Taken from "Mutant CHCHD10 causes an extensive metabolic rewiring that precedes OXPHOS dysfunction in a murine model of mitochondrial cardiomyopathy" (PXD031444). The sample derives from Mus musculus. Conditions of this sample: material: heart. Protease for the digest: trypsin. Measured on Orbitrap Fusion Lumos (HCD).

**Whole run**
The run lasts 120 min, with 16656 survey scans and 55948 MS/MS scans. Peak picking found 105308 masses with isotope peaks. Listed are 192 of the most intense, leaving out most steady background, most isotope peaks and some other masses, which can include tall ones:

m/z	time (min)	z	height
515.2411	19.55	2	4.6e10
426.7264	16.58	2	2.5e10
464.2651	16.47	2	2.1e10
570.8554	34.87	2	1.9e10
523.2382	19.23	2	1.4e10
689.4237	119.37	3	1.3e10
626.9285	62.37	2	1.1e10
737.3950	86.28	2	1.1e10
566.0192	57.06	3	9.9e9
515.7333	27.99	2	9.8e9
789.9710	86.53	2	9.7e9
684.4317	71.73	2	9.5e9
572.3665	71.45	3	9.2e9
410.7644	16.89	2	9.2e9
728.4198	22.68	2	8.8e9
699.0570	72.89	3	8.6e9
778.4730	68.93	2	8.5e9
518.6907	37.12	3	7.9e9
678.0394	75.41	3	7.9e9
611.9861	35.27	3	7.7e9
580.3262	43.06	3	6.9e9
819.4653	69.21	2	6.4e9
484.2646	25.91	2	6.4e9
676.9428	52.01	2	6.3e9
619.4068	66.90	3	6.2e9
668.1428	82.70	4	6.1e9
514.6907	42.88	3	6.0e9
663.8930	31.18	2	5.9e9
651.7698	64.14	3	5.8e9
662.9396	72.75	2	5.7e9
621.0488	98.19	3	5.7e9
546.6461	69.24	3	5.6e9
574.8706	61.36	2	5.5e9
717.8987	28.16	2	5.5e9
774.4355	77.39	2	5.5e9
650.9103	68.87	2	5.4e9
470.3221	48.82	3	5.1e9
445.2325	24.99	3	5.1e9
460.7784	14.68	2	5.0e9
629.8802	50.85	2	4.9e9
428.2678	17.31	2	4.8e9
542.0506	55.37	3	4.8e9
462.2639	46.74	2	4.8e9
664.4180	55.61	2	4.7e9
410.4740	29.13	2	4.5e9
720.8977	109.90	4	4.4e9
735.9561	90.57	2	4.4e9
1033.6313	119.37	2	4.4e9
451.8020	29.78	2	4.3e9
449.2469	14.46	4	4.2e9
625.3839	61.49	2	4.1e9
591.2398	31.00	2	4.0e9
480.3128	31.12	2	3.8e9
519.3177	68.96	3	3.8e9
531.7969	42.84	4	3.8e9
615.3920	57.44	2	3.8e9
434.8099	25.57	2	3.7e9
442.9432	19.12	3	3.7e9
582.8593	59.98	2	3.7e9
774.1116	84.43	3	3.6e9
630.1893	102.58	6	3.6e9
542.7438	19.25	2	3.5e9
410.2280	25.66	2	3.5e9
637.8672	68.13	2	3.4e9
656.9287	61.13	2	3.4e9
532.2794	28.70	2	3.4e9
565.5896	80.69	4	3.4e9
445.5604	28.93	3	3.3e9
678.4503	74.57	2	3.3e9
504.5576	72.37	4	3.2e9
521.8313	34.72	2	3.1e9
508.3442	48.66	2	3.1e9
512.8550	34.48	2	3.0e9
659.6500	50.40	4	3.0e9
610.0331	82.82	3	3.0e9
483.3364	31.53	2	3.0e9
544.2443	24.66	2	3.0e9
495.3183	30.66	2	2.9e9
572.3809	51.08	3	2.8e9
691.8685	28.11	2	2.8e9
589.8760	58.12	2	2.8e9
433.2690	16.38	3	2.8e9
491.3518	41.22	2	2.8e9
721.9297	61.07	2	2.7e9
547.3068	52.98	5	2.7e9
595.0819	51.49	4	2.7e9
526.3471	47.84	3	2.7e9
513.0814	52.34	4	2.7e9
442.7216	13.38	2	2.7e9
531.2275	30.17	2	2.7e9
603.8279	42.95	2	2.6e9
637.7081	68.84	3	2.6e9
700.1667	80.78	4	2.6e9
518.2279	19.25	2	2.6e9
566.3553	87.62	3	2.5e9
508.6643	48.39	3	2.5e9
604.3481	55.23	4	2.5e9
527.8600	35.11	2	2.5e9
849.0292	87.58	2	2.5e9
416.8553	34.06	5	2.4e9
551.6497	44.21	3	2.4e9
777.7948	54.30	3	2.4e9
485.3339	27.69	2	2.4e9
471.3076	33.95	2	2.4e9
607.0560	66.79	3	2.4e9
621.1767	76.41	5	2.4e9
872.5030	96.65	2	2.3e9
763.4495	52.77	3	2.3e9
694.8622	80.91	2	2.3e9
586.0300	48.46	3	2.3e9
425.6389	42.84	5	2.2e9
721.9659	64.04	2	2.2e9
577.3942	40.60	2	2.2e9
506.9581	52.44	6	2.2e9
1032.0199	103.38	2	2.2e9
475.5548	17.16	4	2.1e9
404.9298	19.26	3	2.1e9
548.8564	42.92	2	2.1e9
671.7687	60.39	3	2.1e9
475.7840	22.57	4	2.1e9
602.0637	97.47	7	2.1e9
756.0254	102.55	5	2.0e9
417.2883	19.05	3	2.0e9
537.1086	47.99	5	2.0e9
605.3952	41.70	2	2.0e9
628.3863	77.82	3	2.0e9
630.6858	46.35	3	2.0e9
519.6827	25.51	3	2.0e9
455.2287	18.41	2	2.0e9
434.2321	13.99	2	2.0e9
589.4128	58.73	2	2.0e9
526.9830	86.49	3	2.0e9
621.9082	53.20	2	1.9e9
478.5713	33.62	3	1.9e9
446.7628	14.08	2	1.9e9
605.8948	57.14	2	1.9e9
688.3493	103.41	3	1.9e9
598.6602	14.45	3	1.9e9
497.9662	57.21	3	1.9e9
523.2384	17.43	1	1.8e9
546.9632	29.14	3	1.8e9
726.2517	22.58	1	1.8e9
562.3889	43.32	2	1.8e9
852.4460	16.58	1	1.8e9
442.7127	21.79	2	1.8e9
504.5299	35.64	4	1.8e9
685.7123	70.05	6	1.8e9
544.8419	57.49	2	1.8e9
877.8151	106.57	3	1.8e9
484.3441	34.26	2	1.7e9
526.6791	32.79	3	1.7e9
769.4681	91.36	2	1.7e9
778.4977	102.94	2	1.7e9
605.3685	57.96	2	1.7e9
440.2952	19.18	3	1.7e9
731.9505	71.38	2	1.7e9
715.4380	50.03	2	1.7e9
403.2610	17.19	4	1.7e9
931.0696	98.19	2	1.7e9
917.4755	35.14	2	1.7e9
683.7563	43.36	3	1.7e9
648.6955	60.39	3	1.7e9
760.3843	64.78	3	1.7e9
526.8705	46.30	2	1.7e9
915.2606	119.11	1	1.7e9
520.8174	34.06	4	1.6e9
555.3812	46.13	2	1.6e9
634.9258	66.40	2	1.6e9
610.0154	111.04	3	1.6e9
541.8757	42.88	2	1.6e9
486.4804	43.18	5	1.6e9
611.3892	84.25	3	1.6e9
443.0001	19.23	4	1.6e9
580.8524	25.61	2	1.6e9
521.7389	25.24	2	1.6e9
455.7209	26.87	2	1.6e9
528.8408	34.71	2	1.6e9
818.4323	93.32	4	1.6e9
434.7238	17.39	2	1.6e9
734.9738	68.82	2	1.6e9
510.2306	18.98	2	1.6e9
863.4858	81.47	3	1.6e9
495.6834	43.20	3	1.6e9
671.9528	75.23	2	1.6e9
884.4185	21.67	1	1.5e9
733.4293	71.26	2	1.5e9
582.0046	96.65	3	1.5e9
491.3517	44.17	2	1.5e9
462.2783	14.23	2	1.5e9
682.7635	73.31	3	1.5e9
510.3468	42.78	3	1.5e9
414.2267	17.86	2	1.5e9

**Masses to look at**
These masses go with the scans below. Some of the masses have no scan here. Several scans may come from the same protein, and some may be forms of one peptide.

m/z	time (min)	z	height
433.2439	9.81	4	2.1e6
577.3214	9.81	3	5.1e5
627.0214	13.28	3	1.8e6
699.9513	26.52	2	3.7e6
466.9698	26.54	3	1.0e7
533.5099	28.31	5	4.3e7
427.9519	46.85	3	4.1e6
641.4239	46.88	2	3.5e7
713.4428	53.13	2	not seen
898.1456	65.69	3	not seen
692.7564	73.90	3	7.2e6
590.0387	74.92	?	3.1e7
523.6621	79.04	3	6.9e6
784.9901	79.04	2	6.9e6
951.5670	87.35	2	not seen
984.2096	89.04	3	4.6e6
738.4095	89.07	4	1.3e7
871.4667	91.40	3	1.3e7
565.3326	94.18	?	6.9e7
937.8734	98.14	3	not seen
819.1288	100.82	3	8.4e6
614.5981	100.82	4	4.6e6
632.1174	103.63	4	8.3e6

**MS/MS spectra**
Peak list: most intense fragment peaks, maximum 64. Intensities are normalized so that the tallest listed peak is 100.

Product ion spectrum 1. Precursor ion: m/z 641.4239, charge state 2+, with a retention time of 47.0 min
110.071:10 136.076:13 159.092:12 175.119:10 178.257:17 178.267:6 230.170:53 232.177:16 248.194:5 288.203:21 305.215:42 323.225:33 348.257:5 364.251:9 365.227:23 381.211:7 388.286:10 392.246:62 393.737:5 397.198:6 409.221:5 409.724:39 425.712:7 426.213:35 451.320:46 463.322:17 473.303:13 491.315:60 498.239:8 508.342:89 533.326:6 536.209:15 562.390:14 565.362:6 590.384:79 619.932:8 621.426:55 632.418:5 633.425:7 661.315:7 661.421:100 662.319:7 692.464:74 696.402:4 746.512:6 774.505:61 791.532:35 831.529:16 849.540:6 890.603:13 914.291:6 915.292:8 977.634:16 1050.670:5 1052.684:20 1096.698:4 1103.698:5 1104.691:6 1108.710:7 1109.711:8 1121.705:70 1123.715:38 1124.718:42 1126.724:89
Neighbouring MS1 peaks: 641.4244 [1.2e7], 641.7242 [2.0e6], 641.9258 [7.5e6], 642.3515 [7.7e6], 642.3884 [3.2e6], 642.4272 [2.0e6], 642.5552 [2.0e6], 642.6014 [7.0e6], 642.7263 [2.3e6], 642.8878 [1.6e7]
Peptide candidates:
  (tmtpro)-SVVALGK(tmtpro) [99%]
Fragment matches:
ion	m/z
y1	451.320
y2	508.342
y3	621.426
y4	692.464
y5	791.532
y6	890.603
b1	392.246
b2	491.315
b3	590.384
b4	661.421
b5	774.505
b6	831.529
b2-18	473.303
a1	364.251
a2	463.322
a3	562.390
a4	633.425
a5	746.512
p-18^2	632.418
whole tag	305.215

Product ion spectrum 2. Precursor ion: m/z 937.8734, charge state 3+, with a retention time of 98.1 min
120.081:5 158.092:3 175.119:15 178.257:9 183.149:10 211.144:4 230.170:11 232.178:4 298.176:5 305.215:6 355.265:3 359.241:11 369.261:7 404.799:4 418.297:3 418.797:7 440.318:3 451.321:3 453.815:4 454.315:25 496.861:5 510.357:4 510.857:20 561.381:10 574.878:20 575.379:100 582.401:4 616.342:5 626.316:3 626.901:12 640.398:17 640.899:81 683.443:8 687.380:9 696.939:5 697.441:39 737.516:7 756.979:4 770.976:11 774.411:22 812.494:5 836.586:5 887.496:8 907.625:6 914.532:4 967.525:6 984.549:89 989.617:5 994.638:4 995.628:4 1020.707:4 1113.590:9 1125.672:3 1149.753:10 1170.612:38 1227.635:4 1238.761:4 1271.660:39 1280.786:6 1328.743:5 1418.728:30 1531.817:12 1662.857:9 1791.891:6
Peptide candidates:
  (tmtpro)-K(tmtpro)VALEMLFTGEPISAQEALR [99%]
Fragment matches:
ion	m/z
y1	175.119
y3	359.241
y5	616.342
y6	687.380
y7	774.411
y8	887.496
y9	984.549
y10	1113.590
y11	1170.612
y12	1271.660
y13	1418.728
y14	1531.817
y15	1662.857
y16	1791.891
b1	737.516
b1^2	369.261
b2	836.586
b2^2	418.797
b3	907.625
b3^2	454.315
b4	1020.707
b4^2	510.857
b5	1149.753
b5^2	575.379
b6	1280.786
b6^2	640.899
b7^2	697.441
b8^2	770.976
b11^2	914.532
y1-17	158.092
y9-17	967.525
b9-18^2	812.494
PI-28 internal	183.149
PI internal	211.144
PIS internal	298.176
PISAQE internal	626.316
F immonium	120.081
whole tag	305.215

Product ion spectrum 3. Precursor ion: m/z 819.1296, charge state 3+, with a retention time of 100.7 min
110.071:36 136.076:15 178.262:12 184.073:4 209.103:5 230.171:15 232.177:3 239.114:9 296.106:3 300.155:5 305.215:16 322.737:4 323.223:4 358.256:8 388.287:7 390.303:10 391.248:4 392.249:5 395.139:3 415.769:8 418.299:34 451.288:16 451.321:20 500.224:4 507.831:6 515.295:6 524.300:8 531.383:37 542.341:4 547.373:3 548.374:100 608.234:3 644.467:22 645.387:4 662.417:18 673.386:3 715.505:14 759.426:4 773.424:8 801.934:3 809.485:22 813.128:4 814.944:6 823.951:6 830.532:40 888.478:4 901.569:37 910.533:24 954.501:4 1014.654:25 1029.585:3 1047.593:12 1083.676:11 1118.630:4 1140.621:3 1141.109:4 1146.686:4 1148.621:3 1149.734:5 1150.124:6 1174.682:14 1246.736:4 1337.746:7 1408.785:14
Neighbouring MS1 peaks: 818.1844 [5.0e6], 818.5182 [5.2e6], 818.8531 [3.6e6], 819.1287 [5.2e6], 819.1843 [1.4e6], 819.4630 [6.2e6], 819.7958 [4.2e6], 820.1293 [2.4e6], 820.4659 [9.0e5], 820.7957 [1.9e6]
Peptide candidates:
  (tmtpro)-LILADALC(cam)YAHTFNPK(tmtpro) [99%]
Fragment matches:
ion	m/z
y1	451.321
y2	548.374
y3	662.417
y4	809.485
y5	910.533
y6	1047.593
y6^2	524.300
y7	1118.630
b1	418.299
b2	531.383
b3	644.467
b4	715.505
b5	830.532
b6	901.569
b7	1014.654
b8	1174.682
b9	1337.746
b10	1408.785
b11^2	773.424
b12^2	823.951
b14^2	954.501
y3-17	645.387
y6-18	1029.585
y6-18^2	515.295
b12-18^2	814.944
b13-18^2	888.478
a1	390.303
a8	1146.686
p-18^3	813.128
AH internal	209.103
HT internal	239.114
LAD internal	300.155
C(cam)YA internal	395.139
HTFN internal	500.224
H immonium	110.071
Y immonium	136.076
whole tag	305.215

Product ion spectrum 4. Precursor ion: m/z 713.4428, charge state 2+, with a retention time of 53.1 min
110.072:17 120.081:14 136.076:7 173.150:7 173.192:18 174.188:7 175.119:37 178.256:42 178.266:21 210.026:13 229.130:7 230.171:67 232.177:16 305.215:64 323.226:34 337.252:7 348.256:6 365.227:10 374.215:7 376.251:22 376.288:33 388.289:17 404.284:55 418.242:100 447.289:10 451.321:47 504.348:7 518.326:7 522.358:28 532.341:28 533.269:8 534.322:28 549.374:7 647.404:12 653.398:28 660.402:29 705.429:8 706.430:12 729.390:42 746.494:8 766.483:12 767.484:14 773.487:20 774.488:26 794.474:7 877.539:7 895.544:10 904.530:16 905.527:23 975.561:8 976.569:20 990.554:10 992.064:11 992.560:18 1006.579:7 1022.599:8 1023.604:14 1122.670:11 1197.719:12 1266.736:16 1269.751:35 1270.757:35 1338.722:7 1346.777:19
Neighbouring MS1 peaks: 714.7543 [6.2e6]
Peptide candidates:
  (tmtpro)-VQQLMAK(tmtpro) [99%]
Fragment matches:
ion	m/z
y1	451.321
y2	522.358
y3	653.398
y4	766.483
y6	1022.599
b1	404.284
b2	532.341
b3	660.402
b4	773.487
b5	904.530
b6	975.561
a1	376.288
a2	504.348
whole tag	305.215
Apparently also in the isolation window: (tmtpro)-AASIFGGAK(tmtpro)PVDTAAR (3+, m/z 714.08): y1 175.119, y4 418.242, b2 447.289, y5 533.269, b3 534.322, b4 647.404, y7 729.390, b5 794.474, y11 1346.777

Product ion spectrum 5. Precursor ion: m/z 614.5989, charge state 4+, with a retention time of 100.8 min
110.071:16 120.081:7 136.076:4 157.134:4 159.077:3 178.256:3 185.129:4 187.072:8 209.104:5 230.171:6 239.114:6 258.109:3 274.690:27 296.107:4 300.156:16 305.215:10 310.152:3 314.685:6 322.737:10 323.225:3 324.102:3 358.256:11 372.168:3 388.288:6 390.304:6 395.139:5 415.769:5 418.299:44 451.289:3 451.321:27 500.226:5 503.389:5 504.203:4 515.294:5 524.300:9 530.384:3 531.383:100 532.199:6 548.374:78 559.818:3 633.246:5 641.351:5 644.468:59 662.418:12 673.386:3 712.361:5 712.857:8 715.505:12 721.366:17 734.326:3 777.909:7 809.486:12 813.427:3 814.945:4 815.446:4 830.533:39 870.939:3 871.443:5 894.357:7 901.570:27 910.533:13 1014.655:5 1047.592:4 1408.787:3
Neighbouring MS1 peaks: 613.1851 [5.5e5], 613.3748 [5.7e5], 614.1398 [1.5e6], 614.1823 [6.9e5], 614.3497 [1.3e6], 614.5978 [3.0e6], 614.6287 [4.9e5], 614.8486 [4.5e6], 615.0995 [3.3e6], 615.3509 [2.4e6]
Same neutral mass as scan 3, at another charge and at about the same time. Shared peaks include that scan's b10, y1, y2, y3, y4, y5, y6 and y6^2.
Peptide candidates:
  (tmtpro)-LILADALC(cam)YAHTFNPK(tmtpro) [99%]
Fragment matches:
ion	m/z
y1	451.321
y2	548.374
y2^2	274.690
y3	662.418
y4	809.486
y5	910.533
y6	1047.592
y6^2	524.300
y7^2	559.818
y8^2	641.351
y9^2	721.366
y10^2	777.909
y11^2	813.427
y12^2	870.939
b1	418.299
b2	531.383
b3	644.468
b4	715.505
b5	830.533
b6	901.570
b7	1014.655
b10	1408.787
y6-18^2	515.294
y9-18^2	712.361
y9-17^2	712.857
b12-18^2	814.945
a1	390.304
a2	503.389
LA-28 internal	157.134
AD-28 internal	159.077
LA internal	185.129
AD internal	187.072
AH internal	209.104
HT internal	239.114
ADA internal	258.109
C(cam)Y-28 internal	296.107
LAD internal	300.156
AHT internal	310.152
C(cam)Y internal	324.102
YAH internal	372.168
C(cam)YA internal	395.139
HTFN internal	500.226
C(cam)YAH internal	532.199
H immonium	110.071
F immonium	120.081
Y immonium	136.076
whole tag	305.215
b12-18^2+i	815.446
y12^2+i	871.443

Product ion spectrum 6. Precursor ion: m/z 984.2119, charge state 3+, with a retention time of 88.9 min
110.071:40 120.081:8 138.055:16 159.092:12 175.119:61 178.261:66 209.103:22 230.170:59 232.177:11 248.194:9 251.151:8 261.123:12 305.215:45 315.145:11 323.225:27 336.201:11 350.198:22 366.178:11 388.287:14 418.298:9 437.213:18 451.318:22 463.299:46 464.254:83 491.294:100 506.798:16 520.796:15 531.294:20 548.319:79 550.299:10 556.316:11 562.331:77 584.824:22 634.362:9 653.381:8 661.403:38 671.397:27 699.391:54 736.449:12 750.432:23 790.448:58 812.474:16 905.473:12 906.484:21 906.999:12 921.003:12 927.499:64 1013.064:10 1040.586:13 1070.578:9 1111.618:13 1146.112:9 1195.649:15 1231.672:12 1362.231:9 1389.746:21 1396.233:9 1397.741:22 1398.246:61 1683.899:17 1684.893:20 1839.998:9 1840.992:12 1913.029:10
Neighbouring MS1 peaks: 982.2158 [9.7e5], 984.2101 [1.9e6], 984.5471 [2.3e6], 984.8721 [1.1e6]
Peptide candidates:
  (tmtpro)-WAHLDIAGVMTNK(tmtpro)DEIPYLR [99%]
Fragment matches:
ion	m/z
y1	175.119
y4	548.319
y5	661.403
y6	790.448
y7	905.473
y11	1683.899
y13	1839.998
b1	491.294
b2	562.331
b3	699.391
b3^2	350.198
b4	812.474
b5	927.499
b5^2	464.254
b6	1040.586
b6^2	520.796
b7	1111.618
b7^2	556.316
b8^2	584.824
b9^2	634.362
y4-17	531.294
a1	463.299
a3	671.397
AH internal	209.103
HL internal	251.151
PY internal	261.123
HLD internal	366.178
AHLD internal	437.213
H immonium	110.071
W immonium	159.092
whole tag	305.215
y11+i	1684.893
y13+i	1840.992

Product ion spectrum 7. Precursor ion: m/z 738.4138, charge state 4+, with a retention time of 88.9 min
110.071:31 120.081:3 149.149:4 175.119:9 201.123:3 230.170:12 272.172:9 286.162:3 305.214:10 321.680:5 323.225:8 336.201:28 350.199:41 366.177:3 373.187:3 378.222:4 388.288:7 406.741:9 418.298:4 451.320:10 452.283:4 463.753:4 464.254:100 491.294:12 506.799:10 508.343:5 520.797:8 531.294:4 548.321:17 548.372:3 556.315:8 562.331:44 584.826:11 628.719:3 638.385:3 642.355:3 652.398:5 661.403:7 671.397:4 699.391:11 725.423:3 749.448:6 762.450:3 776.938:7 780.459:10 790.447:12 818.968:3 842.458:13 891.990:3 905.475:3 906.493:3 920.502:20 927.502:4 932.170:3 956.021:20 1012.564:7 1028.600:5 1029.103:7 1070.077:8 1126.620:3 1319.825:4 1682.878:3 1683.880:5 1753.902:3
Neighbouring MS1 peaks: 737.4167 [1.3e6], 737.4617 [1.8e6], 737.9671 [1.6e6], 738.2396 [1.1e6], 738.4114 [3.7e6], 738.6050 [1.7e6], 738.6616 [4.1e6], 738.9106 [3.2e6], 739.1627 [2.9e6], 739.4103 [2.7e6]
Same neutral mass as scan 6, at another charge and at about the same time. Recurring here: that scan's b6^2, b7^2, b8^2, y1, y4, y5, y6 and y7.
Peptide candidates:
  (tmtpro)-WAHLDIAGVMTNK(tmtpro)DEIPYLR [90%]
Fragment matches:
ion	m/z
y1	175.119
y4	548.321
y5	661.403
y6	790.447
y7	905.475
y10^2	776.938
y11^2	842.458
y12^2	891.990
y13^2	920.502
y14^2	956.021
y15^2	1012.564
y16^2	1070.077
y17^2	1126.620
b1	491.294
b2	562.331
b3	699.391
b3^2	350.199
b4^2	406.741
b5	927.502
b5^2	464.254
b6^2	520.797
b7^2	556.315
b8^2	584.826
y4-17	531.294
a3	671.397
HLD internal	366.177
H immonium	110.071
whole tag	305.214

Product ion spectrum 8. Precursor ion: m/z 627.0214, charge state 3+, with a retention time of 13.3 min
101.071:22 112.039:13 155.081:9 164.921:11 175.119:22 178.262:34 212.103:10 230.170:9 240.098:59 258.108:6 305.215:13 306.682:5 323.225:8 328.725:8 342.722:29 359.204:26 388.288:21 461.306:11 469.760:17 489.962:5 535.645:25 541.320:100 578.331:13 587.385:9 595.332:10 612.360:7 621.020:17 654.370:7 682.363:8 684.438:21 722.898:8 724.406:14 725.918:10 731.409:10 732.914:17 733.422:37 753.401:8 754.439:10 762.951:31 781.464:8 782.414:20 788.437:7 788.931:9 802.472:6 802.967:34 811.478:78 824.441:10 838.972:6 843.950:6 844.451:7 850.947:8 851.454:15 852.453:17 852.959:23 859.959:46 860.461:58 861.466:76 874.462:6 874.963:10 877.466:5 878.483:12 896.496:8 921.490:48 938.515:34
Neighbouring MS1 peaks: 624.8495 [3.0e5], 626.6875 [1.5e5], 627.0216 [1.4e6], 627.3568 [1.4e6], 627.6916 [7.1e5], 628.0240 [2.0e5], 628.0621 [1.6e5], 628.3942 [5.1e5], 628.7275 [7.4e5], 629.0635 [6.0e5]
Peptide candidates:
  (ac)-SQPGPK(tmtpro)PAASPRPSR [90%]
Fragment matches:
ion	m/z
y1	175.119
y3	359.204
y5	612.360
y5^2	306.682
y9	938.515
y9^2	469.760
y12^2	762.951
y13^2	811.478
y13^3	541.320
b2	258.108
y5-17	595.332
y6-17	682.363
y7-17	753.401
y8-17	824.441
y9-17	921.490
y12-17^2	754.439
y13-18^2	802.472
y13-17^2	802.967
b2-18	240.098
b14-17^2	844.451
p-18^3	621.020
GPK(tmtpro) internal	587.385
PGPK(tmtpro) internal	684.438
Q immonium	101.071
whole tag	305.215

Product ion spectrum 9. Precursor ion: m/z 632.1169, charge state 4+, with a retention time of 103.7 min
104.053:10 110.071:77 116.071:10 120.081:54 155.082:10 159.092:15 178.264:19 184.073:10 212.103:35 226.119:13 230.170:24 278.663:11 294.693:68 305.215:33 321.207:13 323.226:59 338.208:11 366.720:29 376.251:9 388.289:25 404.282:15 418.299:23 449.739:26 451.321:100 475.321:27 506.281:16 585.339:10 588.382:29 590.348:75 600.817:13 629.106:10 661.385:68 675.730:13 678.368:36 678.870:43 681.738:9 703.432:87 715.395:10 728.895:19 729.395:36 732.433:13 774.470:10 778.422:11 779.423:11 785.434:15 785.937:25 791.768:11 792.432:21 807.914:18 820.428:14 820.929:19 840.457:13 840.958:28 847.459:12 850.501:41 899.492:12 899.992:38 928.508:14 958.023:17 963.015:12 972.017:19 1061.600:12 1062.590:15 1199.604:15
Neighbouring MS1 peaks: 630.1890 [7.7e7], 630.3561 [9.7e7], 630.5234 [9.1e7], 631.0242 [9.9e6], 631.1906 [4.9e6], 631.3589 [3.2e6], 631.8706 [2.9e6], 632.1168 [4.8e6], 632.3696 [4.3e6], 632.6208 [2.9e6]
Peptide candidates: no confident match

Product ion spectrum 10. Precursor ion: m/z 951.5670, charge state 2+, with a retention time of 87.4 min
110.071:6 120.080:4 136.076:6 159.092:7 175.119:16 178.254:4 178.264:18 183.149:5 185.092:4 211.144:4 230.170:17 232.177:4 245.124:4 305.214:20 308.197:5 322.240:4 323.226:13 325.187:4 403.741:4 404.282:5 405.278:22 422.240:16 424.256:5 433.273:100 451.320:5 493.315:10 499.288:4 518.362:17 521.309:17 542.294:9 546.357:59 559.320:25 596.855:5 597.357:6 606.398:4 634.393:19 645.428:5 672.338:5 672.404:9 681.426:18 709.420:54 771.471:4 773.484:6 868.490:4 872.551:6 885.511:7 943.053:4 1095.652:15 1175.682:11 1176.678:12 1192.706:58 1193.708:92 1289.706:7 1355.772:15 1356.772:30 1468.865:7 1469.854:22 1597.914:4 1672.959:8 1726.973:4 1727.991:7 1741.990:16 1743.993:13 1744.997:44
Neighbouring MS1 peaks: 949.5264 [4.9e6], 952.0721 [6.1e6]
Peptide candidates:
  (tmtpro)-QIYPPINVLPSLSR selected as M+1 [90%]
Fragment matches:
ion	m/z
y1	175.119
y5	559.320
y6	672.404
y7	771.471
y8	885.511
y10	1095.652
y11	1192.706
y11^2	596.855
y12	1355.772
y13	1468.865
b1	433.273
b2	546.357
b3	709.420
y2-17	245.124
y5-17	542.294
y8-17	868.490
y11-17	1175.682
a1	405.278
a2	518.362
a3	681.426
PI-28 internal	183.149
PS internal	185.092
PI internal	211.144
PPI internal	308.197
PIN internal	325.187
PPIN internal	422.240
PINV internal	424.256
PPINV internal	521.309
PPINVL internal	634.393
Y immonium	136.076
whole tag	305.214
y11^2+i	597.357
y11-17+i	1176.678
y11+i	1193.708
y12+i	1356.772

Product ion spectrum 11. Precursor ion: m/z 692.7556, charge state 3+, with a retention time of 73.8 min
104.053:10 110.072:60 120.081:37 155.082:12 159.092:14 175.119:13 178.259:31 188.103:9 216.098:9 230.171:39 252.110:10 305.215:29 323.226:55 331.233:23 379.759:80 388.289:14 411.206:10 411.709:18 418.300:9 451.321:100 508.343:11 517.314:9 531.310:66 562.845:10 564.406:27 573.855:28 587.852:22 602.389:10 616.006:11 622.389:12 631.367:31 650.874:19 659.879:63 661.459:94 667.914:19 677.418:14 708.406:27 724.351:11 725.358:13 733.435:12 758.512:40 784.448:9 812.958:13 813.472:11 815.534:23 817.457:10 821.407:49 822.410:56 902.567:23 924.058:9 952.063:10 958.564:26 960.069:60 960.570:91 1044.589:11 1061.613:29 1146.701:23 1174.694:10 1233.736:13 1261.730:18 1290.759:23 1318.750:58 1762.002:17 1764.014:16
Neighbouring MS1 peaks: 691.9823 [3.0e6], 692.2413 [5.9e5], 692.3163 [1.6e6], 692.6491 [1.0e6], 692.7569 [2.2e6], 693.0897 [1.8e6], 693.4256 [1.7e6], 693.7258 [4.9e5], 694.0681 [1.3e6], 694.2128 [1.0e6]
Peptide candidates:
  (tmtpro)-LREMLNISGPPLK(tmtpro) [99%]
Fragment matches:
ion	m/z
y1	451.321
y2	564.406
y3	661.459
y3^2	331.233
y4	758.512
y4^2	379.759
y5	815.534
y6	902.567
b1	418.300
b6	1061.613
b6^2	531.310
b7	1174.694
b7^2	587.852
b8	1261.730
b8^2	631.367
b9	1318.750
b9^2	659.879
b10^2	708.406
b12^2	813.472
b4-17	817.457
b6-17	1044.589
b9-18^2	650.874
a7	1146.701
a8	1233.736
a9	1290.759
GP internal	155.082
M immonium	104.053
whole tag	305.215

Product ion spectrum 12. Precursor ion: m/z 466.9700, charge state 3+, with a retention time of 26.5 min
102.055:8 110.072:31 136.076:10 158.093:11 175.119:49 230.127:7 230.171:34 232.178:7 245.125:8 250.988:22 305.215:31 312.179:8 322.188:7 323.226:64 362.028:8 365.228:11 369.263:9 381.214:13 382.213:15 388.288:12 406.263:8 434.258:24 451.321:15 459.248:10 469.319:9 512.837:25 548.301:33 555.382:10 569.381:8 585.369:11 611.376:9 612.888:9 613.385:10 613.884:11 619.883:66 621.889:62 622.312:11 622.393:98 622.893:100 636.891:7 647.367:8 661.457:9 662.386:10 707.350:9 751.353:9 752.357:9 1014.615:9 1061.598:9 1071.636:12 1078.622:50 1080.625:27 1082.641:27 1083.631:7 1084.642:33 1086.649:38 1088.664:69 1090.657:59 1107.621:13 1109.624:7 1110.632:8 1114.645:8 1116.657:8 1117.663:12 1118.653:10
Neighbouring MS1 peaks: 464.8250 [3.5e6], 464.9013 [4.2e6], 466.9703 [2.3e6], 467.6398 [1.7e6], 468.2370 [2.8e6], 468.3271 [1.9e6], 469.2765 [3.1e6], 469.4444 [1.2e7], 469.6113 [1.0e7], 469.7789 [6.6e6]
Peptide candidates:
  (tmtpro)-K(tmtpro)ISSLSR [90%]
Fragment matches:
ion	m/z
y1	175.119
y6	662.386
b1^2	369.263
b3^2	469.319
b4^2	512.837
b5^2	569.381
y1-17	158.093
y2-17	245.125
whole tag	305.215

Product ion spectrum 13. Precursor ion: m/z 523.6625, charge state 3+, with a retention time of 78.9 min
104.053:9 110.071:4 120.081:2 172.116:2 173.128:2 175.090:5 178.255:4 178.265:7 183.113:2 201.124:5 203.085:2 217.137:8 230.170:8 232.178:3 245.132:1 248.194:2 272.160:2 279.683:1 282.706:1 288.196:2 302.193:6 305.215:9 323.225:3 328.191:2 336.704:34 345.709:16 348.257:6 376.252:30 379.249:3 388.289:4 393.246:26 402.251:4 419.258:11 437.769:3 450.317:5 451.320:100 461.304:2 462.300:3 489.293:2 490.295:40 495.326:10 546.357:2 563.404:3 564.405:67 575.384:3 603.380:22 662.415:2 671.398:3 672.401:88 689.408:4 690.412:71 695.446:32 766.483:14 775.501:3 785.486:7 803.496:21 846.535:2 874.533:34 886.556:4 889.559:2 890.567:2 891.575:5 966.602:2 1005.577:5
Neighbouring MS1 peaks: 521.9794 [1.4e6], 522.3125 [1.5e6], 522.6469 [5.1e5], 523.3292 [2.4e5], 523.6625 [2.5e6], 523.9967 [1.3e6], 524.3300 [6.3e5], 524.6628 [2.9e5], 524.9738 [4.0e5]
Peptide candidates:
  (tmtpro)-NALSLAMLK(tmtpro) [99%]
Fragment matches:
ion	m/z
y1	451.320
y2	564.405
y2^2	282.706
y3	695.446
y4	766.483
y6	966.602
b1	419.258
b2	490.295
b3	603.380
b4	690.412
b5	803.496
b6	874.533
b7	1005.577
b4-18	672.401
b5-18	785.486
a2	462.300
a3	575.384
a4	662.415
a5	775.501
a6	846.535
LS-28 internal	173.128
AM-28 internal	175.090
LS-18 internal	183.113
LS internal	201.124
AM internal	203.085
ML-28 internal	217.137
ML internal	245.132
ALS internal	272.160
M immonium	104.053
whole tag	305.215

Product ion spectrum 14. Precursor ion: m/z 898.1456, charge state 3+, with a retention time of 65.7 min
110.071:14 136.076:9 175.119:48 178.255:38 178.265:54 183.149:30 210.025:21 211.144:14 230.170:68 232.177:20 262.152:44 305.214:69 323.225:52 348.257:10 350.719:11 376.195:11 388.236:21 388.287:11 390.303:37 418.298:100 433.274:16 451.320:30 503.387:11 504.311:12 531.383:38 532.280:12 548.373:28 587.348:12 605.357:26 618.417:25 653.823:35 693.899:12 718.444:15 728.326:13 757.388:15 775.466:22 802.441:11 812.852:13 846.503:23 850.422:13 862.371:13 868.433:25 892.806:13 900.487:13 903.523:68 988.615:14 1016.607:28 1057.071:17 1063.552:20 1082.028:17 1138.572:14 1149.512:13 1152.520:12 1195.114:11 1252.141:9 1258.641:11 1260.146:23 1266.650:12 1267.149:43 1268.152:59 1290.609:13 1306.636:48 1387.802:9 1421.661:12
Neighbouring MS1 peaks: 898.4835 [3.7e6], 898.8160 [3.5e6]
Peptide candidates: unknown

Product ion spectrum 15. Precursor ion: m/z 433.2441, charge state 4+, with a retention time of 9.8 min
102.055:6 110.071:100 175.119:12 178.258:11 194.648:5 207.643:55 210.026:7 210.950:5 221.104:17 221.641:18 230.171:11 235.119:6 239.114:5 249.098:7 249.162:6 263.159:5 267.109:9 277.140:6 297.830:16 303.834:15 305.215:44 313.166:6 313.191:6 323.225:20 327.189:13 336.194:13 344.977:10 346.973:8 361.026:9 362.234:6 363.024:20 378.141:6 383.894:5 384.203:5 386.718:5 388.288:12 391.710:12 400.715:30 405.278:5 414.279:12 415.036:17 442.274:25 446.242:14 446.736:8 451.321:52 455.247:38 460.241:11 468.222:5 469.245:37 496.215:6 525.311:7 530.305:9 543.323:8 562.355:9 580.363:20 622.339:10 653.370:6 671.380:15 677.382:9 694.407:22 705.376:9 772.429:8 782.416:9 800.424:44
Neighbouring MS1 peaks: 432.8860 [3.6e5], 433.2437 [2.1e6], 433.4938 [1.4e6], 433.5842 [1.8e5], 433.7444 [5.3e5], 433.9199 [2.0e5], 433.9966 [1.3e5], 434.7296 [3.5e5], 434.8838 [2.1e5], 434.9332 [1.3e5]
Peptide candidates:
  (tmtpro)-HTQEHVNEK(tmtpro) [99%]
Fragment matches:
ion	m/z
y1	451.321
y2	580.363
y3	694.407
b1	442.274
b1^2	221.641
b2	543.323
b3	671.380
b3^2	336.194
b4	800.424
b4^2	400.715
b5^2	469.245
b5^3	313.166
b7^3	384.203
y2-18	562.355
y3-17	677.382
b2-18	525.311
b2-18^2	263.159
b3-18	653.370
b3-18^2	327.189
b4-18	782.416
b4-18^2	391.710
b5-18^2	460.241
a1	414.279
a4	772.429
EH-28 internal	239.114
EH-18 internal	249.098
EH internal	267.109
TQEH internal	496.215
E immonium	102.055
H immonium	110.071
whole tag	305.215

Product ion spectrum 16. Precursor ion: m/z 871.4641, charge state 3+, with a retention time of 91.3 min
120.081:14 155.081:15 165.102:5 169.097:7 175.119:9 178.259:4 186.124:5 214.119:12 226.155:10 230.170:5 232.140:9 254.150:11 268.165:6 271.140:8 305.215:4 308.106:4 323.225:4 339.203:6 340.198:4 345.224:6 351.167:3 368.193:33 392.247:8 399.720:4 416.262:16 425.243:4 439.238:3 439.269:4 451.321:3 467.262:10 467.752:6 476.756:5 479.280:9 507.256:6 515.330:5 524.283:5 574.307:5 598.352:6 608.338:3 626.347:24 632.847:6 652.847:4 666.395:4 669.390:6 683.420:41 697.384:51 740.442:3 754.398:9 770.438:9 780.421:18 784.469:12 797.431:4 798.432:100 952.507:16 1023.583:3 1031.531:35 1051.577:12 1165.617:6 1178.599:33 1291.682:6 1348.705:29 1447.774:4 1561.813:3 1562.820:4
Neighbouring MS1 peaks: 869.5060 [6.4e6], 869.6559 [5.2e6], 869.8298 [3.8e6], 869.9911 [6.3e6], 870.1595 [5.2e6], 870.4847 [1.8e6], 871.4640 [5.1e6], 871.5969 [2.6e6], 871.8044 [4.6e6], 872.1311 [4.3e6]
Peptide candidates:
  (tmtpro)-SSFATPGVNVGLFC(cam)STPAVALGR [99%]
Fragment matches:
ion	m/z
y1	175.119
y2	232.140
y3	345.224
y4	416.262
y5	515.330
y7	683.420
y8	784.469
y10	1031.531
y11	1178.599
y12	1291.682
y13	1348.705
y14	1447.774
y15	1561.813
b1	392.247
b2	479.280
b3	626.347
b4	697.384
b5	798.432
b7	952.507
b8	1051.577
b9	1165.617
y7-17	666.395
b3-18	608.338
b5-18	780.421
a3	598.352
a4	669.390
a5	770.438
a8	1023.583
PG internal	155.081
PA internal	169.097
VN-28 internal	186.124
VN internal	214.119
PGV internal	254.150
PAV internal	268.165
GVN internal	271.140
FC(cam) internal	308.106
PAVA internal	339.203
PGVN internal	368.193
PGVNV internal	467.262
PGVNVG internal	524.283
F immonium	120.081
whole tag	305.215
y15+i	1562.820

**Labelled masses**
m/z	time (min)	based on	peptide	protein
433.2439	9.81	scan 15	(tmtpro)-HTQEHVNEK(tmtpro)	Cast
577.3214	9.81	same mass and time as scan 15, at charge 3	(tmtpro)-HTQEHVNEK(tmtpro)	Cast
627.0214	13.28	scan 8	(ac)-SQPGPK(tmtpro)PAASPRPSR	Cast
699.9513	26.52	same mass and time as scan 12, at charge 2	(tmtpro)-K(tmtpro)ISSLSR	Echdc3
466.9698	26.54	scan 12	(tmtpro)-K(tmtpro)ISSLSR	Echdc3
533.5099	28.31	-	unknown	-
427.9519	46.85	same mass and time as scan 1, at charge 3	(tmtpro)-SVVALGK(tmtpro)	Echdc3
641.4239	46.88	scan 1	(tmtpro)-SVVALGK(tmtpro)	Echdc3
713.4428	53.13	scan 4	(tmtpro)-VQQLMAK(tmtpro)	Eif4g1
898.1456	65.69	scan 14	unknown	-
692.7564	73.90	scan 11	(tmtpro)-LREMLNISGPPLK(tmtpro)	Lap3
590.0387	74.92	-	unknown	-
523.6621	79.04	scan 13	(tmtpro)-NALSLAMLK(tmtpro)	Echdc3
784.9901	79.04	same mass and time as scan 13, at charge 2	(tmtpro)-NALSLAMLK(tmtpro)	Echdc3
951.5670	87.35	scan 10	(tmtpro)-QIYPPINVLPSLSR selected as M+1	Atp6v1b2
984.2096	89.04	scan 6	(tmtpro)-WAHLDIAGVMTNK(tmtpro)DEIPYLR	Lap3
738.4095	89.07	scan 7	(tmtpro)-WAHLDIAGVMTNK(tmtpro)DEIPYLR	Lap3
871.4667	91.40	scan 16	(tmtpro)-SSFATPGVNVGLFC(cam)STPAVALGR	Echdc3
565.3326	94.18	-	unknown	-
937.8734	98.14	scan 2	(tmtpro)-K(tmtpro)VALEMLFTGEPISAQEALR	Echdc3
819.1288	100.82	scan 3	(tmtpro)-LILADALC(cam)YAHTFNPK(tmtpro)	Lap3
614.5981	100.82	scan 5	(tmtpro)-LILADALC(cam)YAHTFNPK(tmtpro)	Lap3
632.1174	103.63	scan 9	unknown	-

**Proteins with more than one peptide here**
- Scans 1, 2, 12, 13 and 16: 5 peptides of Enoyl-CoA hydratase domain-containing protein 3, mitochondrial (Echdc3, Q9D7J9). These scans cover residues 68-76, 170-192, 197-216 and 239-252 of its 300 residues.
- Scans 3, 5, 6, 7 and 11: 3 peptides of Cytosol aminopeptidase (Lap3, Q9CPY7). These scans cover residues 67-79, 369-384 and 477-496 of its 519 residues.
- Scans 8 and 15: 2 peptides of Calpastatin (Cast, P51125). These scans cover residues 2-16 and 22-30 of its 788 residues.